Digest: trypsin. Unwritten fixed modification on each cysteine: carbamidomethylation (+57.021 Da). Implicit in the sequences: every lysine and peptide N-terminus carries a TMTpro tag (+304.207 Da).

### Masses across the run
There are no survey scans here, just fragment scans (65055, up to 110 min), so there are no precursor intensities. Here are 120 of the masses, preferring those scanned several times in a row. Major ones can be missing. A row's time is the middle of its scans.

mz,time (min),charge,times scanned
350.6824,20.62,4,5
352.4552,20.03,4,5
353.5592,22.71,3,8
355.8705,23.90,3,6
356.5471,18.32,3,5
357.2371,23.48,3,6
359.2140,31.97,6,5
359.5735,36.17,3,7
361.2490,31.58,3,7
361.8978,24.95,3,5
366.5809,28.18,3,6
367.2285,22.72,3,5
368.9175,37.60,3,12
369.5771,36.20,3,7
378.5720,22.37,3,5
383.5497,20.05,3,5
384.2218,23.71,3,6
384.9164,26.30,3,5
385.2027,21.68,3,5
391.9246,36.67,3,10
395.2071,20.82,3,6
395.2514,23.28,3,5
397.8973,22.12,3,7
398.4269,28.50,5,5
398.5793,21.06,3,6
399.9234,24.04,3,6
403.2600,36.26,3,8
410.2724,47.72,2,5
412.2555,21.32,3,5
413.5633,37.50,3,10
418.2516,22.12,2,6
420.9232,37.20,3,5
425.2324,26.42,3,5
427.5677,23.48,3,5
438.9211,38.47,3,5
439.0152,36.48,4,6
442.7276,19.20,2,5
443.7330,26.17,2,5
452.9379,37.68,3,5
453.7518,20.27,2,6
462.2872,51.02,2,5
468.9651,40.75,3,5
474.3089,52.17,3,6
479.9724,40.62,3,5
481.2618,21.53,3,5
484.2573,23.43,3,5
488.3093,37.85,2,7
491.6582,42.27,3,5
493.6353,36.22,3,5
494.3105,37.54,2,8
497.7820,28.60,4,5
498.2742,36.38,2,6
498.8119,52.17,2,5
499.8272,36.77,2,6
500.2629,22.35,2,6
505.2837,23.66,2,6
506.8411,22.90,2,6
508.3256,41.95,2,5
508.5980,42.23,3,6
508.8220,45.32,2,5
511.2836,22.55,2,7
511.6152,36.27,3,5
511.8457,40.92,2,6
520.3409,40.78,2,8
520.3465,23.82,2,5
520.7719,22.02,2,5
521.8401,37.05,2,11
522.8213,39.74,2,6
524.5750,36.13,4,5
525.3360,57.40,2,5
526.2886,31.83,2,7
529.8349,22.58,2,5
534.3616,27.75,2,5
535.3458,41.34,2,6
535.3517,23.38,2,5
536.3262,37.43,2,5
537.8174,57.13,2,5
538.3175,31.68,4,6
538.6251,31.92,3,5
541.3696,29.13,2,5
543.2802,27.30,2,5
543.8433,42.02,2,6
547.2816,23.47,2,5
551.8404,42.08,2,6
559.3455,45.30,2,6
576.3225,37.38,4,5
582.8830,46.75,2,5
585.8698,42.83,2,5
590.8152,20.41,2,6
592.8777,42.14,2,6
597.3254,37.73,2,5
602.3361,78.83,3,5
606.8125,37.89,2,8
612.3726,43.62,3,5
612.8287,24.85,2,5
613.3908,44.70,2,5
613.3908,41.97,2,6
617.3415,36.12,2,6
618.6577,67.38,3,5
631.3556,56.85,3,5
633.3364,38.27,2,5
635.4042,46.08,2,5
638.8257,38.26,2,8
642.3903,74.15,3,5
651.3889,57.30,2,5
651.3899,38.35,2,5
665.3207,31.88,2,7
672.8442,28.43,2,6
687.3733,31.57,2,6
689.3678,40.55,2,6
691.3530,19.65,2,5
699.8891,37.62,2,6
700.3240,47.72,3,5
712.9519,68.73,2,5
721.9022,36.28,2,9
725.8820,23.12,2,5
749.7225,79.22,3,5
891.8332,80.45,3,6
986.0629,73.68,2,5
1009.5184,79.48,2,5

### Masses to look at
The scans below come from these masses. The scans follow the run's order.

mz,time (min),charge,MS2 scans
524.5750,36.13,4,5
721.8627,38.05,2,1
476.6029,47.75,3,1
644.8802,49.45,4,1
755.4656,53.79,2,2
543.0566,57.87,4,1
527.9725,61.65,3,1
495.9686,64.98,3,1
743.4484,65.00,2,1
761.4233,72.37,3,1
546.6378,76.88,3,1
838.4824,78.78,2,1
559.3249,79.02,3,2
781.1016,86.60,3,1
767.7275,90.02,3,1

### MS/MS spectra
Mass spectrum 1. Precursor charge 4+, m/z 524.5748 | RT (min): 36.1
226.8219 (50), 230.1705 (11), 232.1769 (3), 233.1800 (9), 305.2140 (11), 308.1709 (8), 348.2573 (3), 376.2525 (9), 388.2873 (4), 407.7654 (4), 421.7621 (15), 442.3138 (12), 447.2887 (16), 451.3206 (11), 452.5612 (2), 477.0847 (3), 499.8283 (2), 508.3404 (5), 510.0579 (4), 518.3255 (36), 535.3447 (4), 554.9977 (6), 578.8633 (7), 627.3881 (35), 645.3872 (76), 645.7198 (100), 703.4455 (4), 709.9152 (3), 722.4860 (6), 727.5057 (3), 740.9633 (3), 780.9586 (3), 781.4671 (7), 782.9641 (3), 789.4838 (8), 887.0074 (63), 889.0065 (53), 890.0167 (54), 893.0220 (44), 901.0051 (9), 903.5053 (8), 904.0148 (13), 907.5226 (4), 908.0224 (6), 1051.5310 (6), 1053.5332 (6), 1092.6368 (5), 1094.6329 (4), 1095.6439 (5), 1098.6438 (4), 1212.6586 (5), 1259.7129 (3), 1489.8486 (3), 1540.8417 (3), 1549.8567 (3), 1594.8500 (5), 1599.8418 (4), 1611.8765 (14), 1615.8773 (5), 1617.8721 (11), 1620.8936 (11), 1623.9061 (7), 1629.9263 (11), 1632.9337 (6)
Assignments:
m/z 305.2140: cleaved tag
m/z 348.2573: a1
m/z 376.2525: b1
m/z 421.7621: b6²⁺
m/z 442.3138: y2²⁺
m/z 447.2887: b2
m/z 451.3206: y1
m/z 499.8283: y3²⁺
m/z 518.3255: b3
m/z 535.3447: y4²⁺
m/z 578.8633: y5²⁺
m/z 627.3881: y6²⁺
m/z 740.9633: y8²⁺
m/z 789.4838: y9²⁺
m/z 1212.6586: b10
Candidate sequences:
- AAAPARPSADKK (prob. 99%)

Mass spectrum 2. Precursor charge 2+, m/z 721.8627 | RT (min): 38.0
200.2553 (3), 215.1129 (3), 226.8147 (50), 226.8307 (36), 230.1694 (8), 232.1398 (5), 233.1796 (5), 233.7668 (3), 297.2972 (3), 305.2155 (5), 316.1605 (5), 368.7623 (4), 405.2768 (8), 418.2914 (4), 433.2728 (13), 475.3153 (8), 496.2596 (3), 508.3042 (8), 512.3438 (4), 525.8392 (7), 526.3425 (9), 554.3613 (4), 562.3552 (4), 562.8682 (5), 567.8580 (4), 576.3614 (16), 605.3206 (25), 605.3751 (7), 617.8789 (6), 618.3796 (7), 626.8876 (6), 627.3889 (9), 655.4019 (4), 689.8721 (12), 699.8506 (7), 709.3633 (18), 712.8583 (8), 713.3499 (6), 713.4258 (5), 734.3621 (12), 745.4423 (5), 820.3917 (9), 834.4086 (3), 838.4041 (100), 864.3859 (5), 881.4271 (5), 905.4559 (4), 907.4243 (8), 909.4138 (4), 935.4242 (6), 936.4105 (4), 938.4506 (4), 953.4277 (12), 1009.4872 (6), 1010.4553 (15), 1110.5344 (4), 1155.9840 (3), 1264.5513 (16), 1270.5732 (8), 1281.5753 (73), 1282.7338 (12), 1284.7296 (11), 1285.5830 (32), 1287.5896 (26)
Assignments:
m/z 215.1129: y2-NH3
m/z 232.1398: y2
m/z 305.2155: cleaved tag
m/z 316.1605: y3-NH3
m/z 405.2768: a1
m/z 433.2728: b1
m/z 605.3206: b3
m/z 709.3633: y7
m/z 712.8583: prec-H2O²⁺
m/z 713.3499: prec-NH3²⁺
m/z 734.3621: b4
m/z 820.3917: y8-H2O
m/z 838.4041: y8
m/z 881.4271: b5
m/z 935.4242: y9-H2O
m/z 936.4105: y9-NH3
m/z 938.4506: b6
m/z 953.4277: y9
m/z 1009.4872: b7
m/z 1010.4553: y10
m/z 1110.5344: b8
Candidate sequences:
- QGN[Deamidated]EFGATTGR (prob. 99%)

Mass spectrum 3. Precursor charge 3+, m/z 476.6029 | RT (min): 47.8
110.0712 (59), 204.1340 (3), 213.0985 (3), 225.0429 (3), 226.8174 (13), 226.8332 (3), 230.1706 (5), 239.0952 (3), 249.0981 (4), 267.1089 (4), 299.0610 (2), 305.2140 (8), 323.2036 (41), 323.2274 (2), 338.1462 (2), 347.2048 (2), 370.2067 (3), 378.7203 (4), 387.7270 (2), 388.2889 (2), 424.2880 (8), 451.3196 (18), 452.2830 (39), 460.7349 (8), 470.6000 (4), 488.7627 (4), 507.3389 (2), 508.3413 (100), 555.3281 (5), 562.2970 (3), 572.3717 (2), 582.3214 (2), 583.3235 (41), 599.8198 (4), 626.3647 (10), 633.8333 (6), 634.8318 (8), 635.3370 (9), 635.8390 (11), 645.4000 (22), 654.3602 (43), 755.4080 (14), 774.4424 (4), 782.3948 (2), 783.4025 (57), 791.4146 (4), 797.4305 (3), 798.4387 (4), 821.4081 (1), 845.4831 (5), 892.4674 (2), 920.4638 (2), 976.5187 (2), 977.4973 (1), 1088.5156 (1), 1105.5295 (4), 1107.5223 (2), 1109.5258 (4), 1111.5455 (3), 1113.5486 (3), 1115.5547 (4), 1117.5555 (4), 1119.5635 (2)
Assignments:
m/z 110.0712: imm(H)
m/z 249.0981: int. EH-H2O
m/z 267.1089: int. EH
m/z 305.2140: cleaved tag
m/z 323.2036: y3²⁺
m/z 338.1462: int. AEH
m/z 378.7203: y4-H2O²⁺
m/z 387.7270: y4²⁺
m/z 424.2880: a1
m/z 451.3196: y1
m/z 452.2830: b1
m/z 460.7349: b5²⁺
m/z 470.6000: prec-H2O³⁺
m/z 488.7627: y6²⁺
m/z 508.3413: y2
m/z 555.3281: a2
m/z 583.3235: b2
m/z 626.3647: a3
m/z 645.4000: y3
m/z 654.3602: b3
m/z 755.4080: a4
m/z 774.4424: y4
m/z 783.4025: b4
m/z 845.4831: y5
m/z 892.4674: a5
m/z 920.4638: b5
m/z 976.5187: y6
Candidate sequences:
- FMAEHGK (prob. 99%)

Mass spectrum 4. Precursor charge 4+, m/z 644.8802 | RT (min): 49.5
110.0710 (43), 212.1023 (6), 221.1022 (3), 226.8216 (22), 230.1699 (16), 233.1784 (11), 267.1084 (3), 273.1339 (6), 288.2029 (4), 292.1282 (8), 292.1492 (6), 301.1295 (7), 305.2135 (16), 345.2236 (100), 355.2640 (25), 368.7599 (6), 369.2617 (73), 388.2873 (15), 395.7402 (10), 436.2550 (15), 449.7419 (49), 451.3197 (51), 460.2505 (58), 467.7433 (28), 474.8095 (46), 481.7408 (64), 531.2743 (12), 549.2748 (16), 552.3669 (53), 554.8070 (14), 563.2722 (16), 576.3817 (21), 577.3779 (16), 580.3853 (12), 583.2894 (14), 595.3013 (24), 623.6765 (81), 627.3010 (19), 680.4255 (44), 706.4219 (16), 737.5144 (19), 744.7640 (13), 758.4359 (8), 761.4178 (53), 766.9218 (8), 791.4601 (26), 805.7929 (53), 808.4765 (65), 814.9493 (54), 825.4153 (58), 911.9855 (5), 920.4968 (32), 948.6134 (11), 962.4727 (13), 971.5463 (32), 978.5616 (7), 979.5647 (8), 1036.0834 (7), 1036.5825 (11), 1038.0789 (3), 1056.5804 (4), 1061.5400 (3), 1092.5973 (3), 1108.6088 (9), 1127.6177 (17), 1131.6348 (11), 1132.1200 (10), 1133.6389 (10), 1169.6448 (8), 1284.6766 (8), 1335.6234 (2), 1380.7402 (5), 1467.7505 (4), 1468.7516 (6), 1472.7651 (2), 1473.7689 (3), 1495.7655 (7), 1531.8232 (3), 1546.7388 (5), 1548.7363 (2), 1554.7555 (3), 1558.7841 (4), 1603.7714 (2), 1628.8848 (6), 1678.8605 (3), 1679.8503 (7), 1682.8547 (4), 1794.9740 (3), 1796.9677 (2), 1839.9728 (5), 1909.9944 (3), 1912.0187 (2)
Assignments:
m/z 288.2029: y2
m/z 305.2135: cleaved tag
m/z 345.2236: y3
m/z 369.2617: b1²⁺
m/z 460.2505: y4
m/z 474.8095: b3²⁺
m/z 706.4219: b11³⁺
m/z 737.5144: b1
m/z 744.7640: b12³⁺
m/z 814.9493: y12²⁺
m/z 911.9855: y14-NH3²⁺
m/z 920.4968: y14²⁺
m/z 948.6134: b3
m/z 1628.8848: y12
m/z 1839.9728: y14
Candidate sequences:
- KPNPPIKNEADN[Deamidated]GLR (prob. 55%)
- another sequence or form (prob. 45%)

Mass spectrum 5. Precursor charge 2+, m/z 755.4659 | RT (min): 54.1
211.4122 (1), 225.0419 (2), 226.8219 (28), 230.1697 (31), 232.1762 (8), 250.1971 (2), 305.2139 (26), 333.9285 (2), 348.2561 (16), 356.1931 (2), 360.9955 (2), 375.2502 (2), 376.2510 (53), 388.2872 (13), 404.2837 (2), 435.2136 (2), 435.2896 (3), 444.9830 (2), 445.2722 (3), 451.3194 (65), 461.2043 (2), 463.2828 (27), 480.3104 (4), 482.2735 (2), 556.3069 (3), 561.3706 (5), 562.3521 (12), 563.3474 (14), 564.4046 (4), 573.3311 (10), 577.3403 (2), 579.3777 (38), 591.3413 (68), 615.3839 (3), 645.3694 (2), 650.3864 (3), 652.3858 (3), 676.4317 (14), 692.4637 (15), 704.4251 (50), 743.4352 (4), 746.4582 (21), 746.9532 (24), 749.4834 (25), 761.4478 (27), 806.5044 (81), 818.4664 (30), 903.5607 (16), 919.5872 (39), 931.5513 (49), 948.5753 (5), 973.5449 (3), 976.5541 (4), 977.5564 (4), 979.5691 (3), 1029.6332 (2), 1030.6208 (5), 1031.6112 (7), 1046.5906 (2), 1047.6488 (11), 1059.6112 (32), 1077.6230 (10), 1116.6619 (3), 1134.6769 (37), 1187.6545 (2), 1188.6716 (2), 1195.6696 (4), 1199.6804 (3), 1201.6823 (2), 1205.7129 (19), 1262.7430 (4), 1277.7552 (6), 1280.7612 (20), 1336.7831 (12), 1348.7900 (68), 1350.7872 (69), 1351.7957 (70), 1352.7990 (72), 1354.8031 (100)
Assignments:
m/z 305.2139: cleaved tag
m/z 348.2561: a1
m/z 356.1931: int. QLGG
m/z 376.2510: b1
m/z 435.2896: a2
m/z 445.2722: b2-H2O
m/z 451.3194: y1
m/z 463.2828: b2
m/z 561.3706: y2-H2O
m/z 562.3521: y2-NH3
m/z 563.3474: a3
m/z 573.3311: b3-H2O
m/z 579.3777: y2
m/z 591.3413: b3
m/z 676.4317: a4
m/z 692.4637: y3
m/z 704.4251: b4
m/z 743.4352: b5-H2O
m/z 746.4582: prec-H2O²⁺
m/z 746.9532: prec-NH3²⁺
m/z 749.4834: y4
m/z 761.4478: b5
m/z 806.5044: y5
m/z 818.4664: b6
m/z 903.5607: a7
m/z 919.5872: y6
m/z 931.5513: b7
m/z 1030.6208: y7-NH3
m/z 1031.6112: a8
m/z 1047.6488: y7
m/z 1059.6112: b8
m/z 1116.6619: y8-H2O
m/z 1134.6769: y8
Candidate sequences:
- ASQLGGLQK (prob. 99%)

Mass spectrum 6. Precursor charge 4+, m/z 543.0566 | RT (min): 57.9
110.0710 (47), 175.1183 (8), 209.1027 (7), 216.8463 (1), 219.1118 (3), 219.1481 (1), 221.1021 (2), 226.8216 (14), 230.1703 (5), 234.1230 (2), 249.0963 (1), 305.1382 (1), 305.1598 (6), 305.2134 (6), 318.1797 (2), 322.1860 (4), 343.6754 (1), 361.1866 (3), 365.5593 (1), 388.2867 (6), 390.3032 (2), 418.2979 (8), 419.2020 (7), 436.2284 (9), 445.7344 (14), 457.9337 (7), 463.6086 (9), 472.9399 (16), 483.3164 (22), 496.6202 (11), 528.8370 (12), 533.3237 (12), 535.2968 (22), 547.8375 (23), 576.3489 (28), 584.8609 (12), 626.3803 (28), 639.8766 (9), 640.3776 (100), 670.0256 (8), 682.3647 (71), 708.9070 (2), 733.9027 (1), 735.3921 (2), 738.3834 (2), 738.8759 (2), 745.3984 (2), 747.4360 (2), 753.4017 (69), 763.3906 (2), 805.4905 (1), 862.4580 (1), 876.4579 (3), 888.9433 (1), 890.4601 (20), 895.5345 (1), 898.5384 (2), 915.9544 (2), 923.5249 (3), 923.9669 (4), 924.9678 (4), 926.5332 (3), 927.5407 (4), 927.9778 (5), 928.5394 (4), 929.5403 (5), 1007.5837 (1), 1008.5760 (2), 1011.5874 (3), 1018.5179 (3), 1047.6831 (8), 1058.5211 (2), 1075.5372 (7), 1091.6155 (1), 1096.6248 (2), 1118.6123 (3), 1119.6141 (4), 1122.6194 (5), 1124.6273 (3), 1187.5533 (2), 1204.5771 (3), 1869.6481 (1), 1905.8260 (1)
Assignments:
m/z 110.0710: imm(H)
m/z 175.1183: y1
m/z 209.1027: int. HA
m/z 219.1118: int. AF
m/z 305.1598: y2-NH3
m/z 305.2134: cleaved tag
m/z 318.1797: int. AFV
m/z 322.1860: y2
m/z 361.1866: int. FVN
m/z 390.3032: a1
m/z 418.2979: b1
m/z 419.2020: y3-NH3
m/z 436.2284: y3
m/z 445.7344: y7²⁺
m/z 472.9399: b7³⁺
m/z 483.3164: b3²⁺
m/z 496.6202: b8³⁺
m/z 533.3237: b2
m/z 535.2968: y4
m/z 547.8375: b4²⁺
m/z 576.3489: b5²⁺
m/z 640.3776: b6²⁺
m/z 682.3647: y5
m/z 708.9070: b7²⁺
m/z 753.4017: y6
m/z 876.4579: y12²⁺
m/z 890.4601: y7
m/z 1018.5179: y8
m/z 1058.5211: y9-NH3
m/z 1075.5372: y9
m/z 1187.5533: y10-NH3
m/z 1204.5771: y10
Candidate sequences:
- IDKEGQHAFVNFR (prob. 99%)

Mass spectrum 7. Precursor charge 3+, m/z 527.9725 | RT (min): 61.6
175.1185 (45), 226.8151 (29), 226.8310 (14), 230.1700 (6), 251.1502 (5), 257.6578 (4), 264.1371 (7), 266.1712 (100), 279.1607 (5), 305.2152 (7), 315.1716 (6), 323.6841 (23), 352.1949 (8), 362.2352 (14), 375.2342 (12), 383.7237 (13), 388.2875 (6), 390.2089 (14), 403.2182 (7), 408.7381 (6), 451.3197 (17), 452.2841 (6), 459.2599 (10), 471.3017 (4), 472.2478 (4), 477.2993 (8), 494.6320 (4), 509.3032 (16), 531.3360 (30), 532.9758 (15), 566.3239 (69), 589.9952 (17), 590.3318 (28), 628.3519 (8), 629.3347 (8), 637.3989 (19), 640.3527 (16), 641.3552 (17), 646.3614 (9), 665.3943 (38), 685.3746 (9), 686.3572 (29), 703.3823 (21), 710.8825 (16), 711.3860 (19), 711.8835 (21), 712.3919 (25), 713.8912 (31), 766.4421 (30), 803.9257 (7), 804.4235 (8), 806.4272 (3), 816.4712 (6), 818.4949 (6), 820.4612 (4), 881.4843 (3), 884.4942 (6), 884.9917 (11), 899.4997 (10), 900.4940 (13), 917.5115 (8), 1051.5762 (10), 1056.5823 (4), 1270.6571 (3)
Assignments:
m/z 175.1185: y1
m/z 257.6578: y4-NH3²⁺
m/z 266.1712: y4²⁺
m/z 305.2152: cleaved tag
m/z 315.1716: y5-NH3²⁺
m/z 323.6841: y5²⁺
m/z 352.1949: y6²⁺
m/z 362.2352: b1
m/z 408.7381: y7²⁺
m/z 459.2599: y8²⁺
m/z 472.2478: int. N[Deamidated]SLR
m/z 509.3032: b2
m/z 531.3360: y4
m/z 566.3239: b3
m/z 628.3519: y5-H2O
m/z 629.3347: y5-NH3
m/z 637.3989: a4
m/z 646.3614: y5
m/z 665.3943: b4
m/z 685.3746: y6-H2O
m/z 686.3572: y6-NH3
m/z 703.3823: y6
m/z 766.4421: b5
m/z 816.4712: y7
m/z 899.4997: y8-H2O
m/z 900.4940: y8-NH3
m/z 917.5115: y8
m/z 1051.5762: b8
m/z 1056.5823: y10-NH3
Candidate sequences:
- GFGVTLGN[Deamidated]SLRR (prob. 99%)

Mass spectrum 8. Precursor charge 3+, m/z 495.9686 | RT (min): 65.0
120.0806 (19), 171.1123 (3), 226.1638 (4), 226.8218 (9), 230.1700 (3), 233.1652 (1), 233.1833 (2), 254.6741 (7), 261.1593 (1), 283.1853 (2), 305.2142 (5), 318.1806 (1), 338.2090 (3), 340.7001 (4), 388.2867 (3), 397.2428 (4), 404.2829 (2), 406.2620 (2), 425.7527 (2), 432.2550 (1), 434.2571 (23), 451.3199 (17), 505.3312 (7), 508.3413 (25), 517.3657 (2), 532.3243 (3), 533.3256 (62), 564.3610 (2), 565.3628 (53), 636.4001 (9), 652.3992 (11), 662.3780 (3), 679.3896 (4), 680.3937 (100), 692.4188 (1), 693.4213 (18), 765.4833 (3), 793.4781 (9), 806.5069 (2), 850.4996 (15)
Assignments:
m/z 120.0806: imm(F)
m/z 171.1123: int. LG
m/z 226.1638: y1²⁺
m/z 233.1652: int. FL-CO
m/z 254.6741: y2²⁺
m/z 261.1593: int. FL
m/z 283.1853: y3²⁺
m/z 305.2142: cleaved tag
m/z 318.1806: int. FLG
m/z 406.2620: a1
m/z 434.2571: b1
m/z 451.3199: y1
m/z 505.3312: a2
m/z 508.3413: y2
m/z 533.3256: b2
m/z 565.3628: y3
m/z 636.4001: y4
m/z 652.3992: a3
m/z 662.3780: b3-H2O
m/z 680.3937: b3
m/z 693.4213: y5
m/z 765.4833: a4
m/z 793.4781: b4
m/z 806.5069: y6
m/z 850.4996: b5
Candidate sequences:
- EVFLGAGGK (prob. 99%)

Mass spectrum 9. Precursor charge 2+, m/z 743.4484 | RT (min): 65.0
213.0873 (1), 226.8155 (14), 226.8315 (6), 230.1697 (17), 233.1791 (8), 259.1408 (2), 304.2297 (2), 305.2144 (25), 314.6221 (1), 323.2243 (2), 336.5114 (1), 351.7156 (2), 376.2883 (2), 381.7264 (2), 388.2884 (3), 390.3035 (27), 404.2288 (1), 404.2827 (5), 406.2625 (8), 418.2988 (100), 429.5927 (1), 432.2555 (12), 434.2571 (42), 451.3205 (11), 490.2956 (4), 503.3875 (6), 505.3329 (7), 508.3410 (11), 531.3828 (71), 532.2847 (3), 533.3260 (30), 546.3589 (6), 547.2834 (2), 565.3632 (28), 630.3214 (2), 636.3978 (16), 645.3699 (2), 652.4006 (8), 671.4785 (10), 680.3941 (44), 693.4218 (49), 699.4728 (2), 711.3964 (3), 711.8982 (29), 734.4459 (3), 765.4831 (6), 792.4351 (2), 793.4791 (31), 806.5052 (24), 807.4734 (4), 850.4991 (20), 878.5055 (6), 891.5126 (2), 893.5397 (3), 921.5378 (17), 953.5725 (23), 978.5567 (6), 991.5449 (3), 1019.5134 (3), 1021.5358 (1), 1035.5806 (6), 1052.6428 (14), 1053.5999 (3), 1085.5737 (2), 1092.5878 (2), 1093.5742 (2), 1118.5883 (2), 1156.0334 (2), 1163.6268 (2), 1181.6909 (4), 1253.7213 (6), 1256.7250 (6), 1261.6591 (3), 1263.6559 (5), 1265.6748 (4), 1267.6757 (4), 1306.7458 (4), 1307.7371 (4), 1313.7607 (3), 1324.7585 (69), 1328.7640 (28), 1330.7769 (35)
Same neutral mass as scan 8, in a different charge state and at about the same time. The peaks in common include that scan's b4, b5, y1, y2, y3, y4, y5 and y6.
Assignments:
m/z 305.2144: cleaved tag
m/z 406.2625: a1
m/z 434.2571: b1
m/z 451.3205: y1
m/z 505.3329: a2
m/z 508.3410: y2
m/z 533.3260: b2
m/z 565.3632: y3
m/z 636.3978: y4
m/z 652.4006: a3
m/z 680.3941: b3
m/z 693.4218: y5
m/z 734.4459: prec-H2O²⁺
m/z 765.4831: a4
m/z 793.4791: b4
m/z 806.5052: y6
m/z 850.4991: b5
m/z 893.5397: a6
m/z 921.5378: b6
m/z 953.5725: y7
m/z 978.5567: b7
m/z 1035.5806: b8
m/z 1052.6428: y8
Candidate sequences:
- EVFLGAGGK (prob. 99%)

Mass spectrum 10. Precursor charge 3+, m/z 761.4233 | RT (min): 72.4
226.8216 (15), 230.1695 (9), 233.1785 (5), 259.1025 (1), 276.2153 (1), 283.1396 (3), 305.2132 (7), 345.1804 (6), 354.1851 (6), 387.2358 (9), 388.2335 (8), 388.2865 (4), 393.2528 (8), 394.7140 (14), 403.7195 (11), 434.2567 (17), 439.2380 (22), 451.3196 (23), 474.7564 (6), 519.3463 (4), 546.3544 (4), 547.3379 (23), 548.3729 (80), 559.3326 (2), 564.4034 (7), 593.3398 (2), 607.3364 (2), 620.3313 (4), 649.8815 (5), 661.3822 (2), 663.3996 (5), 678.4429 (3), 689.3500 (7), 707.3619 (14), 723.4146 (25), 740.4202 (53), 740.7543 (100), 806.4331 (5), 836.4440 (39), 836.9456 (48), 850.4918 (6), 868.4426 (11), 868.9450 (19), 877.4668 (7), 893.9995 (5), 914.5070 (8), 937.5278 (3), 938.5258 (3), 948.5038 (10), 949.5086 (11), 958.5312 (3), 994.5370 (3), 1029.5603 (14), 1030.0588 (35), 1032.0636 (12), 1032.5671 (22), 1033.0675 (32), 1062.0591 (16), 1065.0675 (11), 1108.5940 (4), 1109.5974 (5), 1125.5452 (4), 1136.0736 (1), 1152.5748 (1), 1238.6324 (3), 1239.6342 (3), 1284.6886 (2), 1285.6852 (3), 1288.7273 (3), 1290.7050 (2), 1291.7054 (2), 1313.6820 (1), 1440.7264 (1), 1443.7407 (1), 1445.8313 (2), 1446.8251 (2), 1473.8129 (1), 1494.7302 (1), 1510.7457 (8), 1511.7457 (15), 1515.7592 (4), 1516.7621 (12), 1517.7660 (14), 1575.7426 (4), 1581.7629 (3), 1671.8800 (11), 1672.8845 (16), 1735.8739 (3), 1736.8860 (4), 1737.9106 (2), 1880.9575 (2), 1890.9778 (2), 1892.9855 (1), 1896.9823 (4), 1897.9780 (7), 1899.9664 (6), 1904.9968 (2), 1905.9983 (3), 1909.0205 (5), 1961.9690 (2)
Assignments:
m/z 305.2132: cleaved tag
m/z 451.3196: y1
m/z 564.4034: y2
m/z 620.3313: b4
m/z 678.4429: y3
m/z 689.3500: b5-H2O
m/z 707.3619: b5
m/z 806.4331: b6
m/z 850.4918: y5
m/z 877.4668: b7
m/z 937.5278: y6
m/z 938.5258: y6+i
m/z 948.5038: b8
m/z 949.5086: b8+i
m/z 1108.5940: y8
m/z 1109.5974: y8+i
Candidate sequences:
- GSGNSVAALLGNSN[Deamidated]GNLK (prob. 85%)
- another sequence or form (prob. 15%)

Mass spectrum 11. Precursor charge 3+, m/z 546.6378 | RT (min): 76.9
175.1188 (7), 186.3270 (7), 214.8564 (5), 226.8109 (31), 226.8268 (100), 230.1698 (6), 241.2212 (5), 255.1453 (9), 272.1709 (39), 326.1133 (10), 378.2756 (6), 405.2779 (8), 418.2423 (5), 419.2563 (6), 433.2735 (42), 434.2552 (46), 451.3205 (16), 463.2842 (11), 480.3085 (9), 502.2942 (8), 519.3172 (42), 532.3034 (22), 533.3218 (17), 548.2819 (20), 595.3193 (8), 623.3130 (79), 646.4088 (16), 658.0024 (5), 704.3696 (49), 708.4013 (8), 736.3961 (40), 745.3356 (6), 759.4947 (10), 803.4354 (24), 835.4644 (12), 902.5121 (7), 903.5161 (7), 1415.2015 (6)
Assignments:
m/z 175.1188: y1
m/z 255.1453: y2-NH3
m/z 272.1709: y2
m/z 463.2842: b2
m/z 548.2819: y4
m/z 595.3193: a3
m/z 623.3130: b3
m/z 704.3696: y6
m/z 708.4013: a4
m/z 736.3961: b4
m/z 803.4354: y7
m/z 835.4644: b5
m/z 902.5121: y8
m/z 903.5161: y8+i
Candidate sequences:
- SACIVVGVFEPR (prob. 99%)

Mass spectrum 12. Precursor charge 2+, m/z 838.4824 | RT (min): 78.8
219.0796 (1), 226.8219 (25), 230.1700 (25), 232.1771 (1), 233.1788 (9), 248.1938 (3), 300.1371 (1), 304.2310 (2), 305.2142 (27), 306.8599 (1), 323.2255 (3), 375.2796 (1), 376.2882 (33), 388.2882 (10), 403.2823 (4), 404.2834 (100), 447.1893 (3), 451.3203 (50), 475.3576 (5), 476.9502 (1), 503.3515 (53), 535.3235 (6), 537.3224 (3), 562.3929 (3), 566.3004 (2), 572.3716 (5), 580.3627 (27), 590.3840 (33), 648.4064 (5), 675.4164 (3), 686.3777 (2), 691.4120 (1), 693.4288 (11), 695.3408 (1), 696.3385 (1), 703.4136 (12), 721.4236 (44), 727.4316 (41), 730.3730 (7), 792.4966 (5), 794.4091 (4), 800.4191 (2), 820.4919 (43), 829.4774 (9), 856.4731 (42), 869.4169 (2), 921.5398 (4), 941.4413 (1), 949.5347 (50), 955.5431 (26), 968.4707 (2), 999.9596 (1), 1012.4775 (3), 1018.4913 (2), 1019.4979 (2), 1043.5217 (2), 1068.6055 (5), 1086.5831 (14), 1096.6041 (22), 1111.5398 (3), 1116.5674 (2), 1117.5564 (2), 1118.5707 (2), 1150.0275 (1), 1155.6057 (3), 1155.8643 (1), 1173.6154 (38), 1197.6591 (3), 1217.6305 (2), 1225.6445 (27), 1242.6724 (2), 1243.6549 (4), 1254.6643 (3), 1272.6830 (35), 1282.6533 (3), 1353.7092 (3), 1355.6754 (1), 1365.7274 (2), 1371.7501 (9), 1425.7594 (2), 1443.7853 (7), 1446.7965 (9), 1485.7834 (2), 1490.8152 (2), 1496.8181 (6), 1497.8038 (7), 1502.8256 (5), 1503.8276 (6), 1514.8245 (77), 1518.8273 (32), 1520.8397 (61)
Assignments:
m/z 219.0796: int. SM
m/z 305.2142: cleaved tag
m/z 376.2882: a1
m/z 404.2834: b1
m/z 447.1893: int. SMVE
m/z 451.3203: y1
m/z 475.3576: a2
m/z 503.3515: b2
m/z 562.3929: a3
m/z 572.3716: b3-H2O
m/z 580.3627: y2
m/z 590.3840: b3
m/z 693.4288: a4
m/z 703.4136: b4-H2O
m/z 721.4236: b4
m/z 727.4316: y3
m/z 792.4966: a5
m/z 820.4919: b5
m/z 829.4774: prec-H2O²⁺
m/z 856.4731: y4
m/z 921.5398: a6
m/z 949.5347: b6
m/z 955.5431: y5
m/z 1068.6055: a7
m/z 1086.5831: y6
m/z 1096.6041: b7
m/z 1155.6057: y7-H2O
m/z 1173.6154: y7
m/z 1197.6591: a8
m/z 1225.6445: b8
m/z 1254.6643: y8-H2O
m/z 1272.6830: y8
Candidate sequences:
- VVSMVEFEK (prob. 99%)

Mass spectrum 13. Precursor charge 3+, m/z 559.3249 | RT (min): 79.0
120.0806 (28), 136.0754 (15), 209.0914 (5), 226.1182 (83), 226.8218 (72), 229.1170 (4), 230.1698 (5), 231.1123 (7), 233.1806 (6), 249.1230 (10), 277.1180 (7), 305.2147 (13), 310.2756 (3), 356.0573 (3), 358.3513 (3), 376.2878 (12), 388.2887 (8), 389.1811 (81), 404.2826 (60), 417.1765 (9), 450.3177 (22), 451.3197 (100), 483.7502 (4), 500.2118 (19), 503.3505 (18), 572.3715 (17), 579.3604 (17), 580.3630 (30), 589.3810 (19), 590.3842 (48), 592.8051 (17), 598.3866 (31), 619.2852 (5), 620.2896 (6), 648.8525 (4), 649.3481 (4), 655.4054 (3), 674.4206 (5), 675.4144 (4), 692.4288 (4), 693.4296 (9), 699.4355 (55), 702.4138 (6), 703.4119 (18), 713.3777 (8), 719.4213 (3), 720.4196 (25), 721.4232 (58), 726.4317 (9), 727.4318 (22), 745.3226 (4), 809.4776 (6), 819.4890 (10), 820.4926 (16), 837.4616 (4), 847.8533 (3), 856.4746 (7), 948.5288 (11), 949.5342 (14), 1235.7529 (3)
Same neutral mass as scan 12, at another charge and at about the same time. Shared peaks include scan 12's b3, b4, b5, b6, y1, y2, y3 and y4.
Assignments:
m/z 120.0806: imm(F)
m/z 229.1170: int. VE
m/z 249.1230: int. EF-CO
m/z 277.1180: int. EF
m/z 305.2147: cleaved tag
m/z 376.2878: a1
m/z 404.2826: b1
m/z 451.3197: y1
m/z 503.3505: b2
m/z 572.3715: b3-H2O
m/z 580.3630: y2
m/z 590.3842: b3
m/z 693.4296: a4
m/z 703.4119: b4-H2O
m/z 721.4232: b4
m/z 727.4318: y3
m/z 820.4926: b5
m/z 856.4746: y4
m/z 949.5342: b6
Candidate sequences:
- VVSMVEFEK (prob. 99%)

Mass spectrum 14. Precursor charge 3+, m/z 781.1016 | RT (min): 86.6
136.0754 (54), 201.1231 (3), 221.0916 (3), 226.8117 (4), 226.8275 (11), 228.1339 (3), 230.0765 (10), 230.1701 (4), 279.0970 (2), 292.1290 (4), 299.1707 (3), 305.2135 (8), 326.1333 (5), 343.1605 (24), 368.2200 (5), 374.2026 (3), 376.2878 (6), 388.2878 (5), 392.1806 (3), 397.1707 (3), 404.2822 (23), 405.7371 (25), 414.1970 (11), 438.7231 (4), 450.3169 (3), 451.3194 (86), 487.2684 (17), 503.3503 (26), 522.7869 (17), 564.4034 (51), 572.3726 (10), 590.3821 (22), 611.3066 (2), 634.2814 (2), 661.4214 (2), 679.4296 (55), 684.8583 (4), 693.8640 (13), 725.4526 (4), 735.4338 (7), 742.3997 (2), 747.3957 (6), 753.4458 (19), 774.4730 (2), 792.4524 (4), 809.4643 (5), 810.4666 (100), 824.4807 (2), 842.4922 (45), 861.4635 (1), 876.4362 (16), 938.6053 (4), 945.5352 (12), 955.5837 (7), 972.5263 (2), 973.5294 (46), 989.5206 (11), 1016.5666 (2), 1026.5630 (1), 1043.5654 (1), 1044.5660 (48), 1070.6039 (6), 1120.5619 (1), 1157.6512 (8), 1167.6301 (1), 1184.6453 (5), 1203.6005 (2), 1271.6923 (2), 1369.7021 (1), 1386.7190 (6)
Assignments:
m/z 136.0754: imm(Y)
m/z 221.0916: int. YG
m/z 228.1339: int. LN
m/z 230.0765: int. ND
m/z 279.0970: int. YD
m/z 292.1290: int. GYA
m/z 299.1707: int. ALN
m/z 305.2135: cleaved tag
m/z 343.1605: int. LND
m/z 376.2878: a1
m/z 392.1806: int. DLY
m/z 404.2822: b1
m/z 414.1970: int. ALND
m/z 451.3194: y1
m/z 503.3503: b2
m/z 564.4034: y2
m/z 572.3726: b3-H2O
m/z 590.3821: b3
m/z 661.4214: y3-H2O
m/z 679.4296: y3
m/z 725.4526: a4
m/z 735.4338: b4-H2O
m/z 753.4458: b4
m/z 792.4524: b5-H2O
m/z 810.4666: b5
m/z 824.4807: y4-H2O
m/z 842.4922: y4
m/z 945.5352: a6
m/z 955.5837: y5
m/z 973.5294: b6
m/z 1016.5666: a7
m/z 1026.5630: b7-H2O
m/z 1044.5660: b7
m/z 1070.6039: y6
m/z 1157.6512: b8
m/z 1167.6301: y7-NH3
m/z 1184.6453: y7
m/z 1271.6923: b9
m/z 1369.7021: b10-NH3
m/z 1386.7190: b10
Candidate sequences:
- VVSYGYALNDLYDIK (prob. 99%)

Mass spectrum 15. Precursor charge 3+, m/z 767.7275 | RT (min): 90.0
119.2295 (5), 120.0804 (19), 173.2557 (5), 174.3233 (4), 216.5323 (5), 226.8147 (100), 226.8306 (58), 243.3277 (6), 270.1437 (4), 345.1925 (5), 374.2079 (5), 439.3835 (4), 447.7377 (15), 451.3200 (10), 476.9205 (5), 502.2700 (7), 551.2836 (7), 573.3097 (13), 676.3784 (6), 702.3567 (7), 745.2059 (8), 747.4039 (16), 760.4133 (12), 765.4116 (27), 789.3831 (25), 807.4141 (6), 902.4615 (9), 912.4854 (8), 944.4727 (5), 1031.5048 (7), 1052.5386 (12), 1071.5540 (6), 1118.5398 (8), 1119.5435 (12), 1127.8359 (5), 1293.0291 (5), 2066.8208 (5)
Assignments:
m/z 120.0804: imm(F)
m/z 502.2700: y4
m/z 551.2836: b2
m/z 573.3097: y5
m/z 702.3567: y6
m/z 747.4039: b4-H2O
m/z 765.4116: b4
m/z 789.3831: y7
m/z 902.4615: y8
m/z 912.4854: b5
m/z 1031.5048: y9
m/z 1052.5386: b7-H2O
m/z 1118.5398: y10
Candidate sequences:
- MDLTFASLSEISEAVNNR (prob. 99%)

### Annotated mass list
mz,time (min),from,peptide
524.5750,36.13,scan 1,AAAPARPSADKK
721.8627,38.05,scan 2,QGN[Deamidated]EFGATTGR
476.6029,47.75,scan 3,FMAEHGK
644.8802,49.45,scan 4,KPNPPIKNEADN[Deamidated]GLR (uncertain)
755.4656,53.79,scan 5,ASQLGGLQK
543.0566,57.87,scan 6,IDKEGQHAFVNFR
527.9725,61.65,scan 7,GFGVTLGN[Deamidated]SLRR
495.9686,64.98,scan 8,EVFLGAGGK
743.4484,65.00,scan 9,EVFLGAGGK
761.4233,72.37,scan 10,GSGNSVAALLGNSN[Deamidated]GNLK
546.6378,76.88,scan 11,SACIVVGVFEPR
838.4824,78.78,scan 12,VVSMVEFEK
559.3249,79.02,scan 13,VVSMVEFEK
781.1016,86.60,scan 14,VVSYGYALNDLYDIK
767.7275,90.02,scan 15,MDLTFASLSEISEAVNNR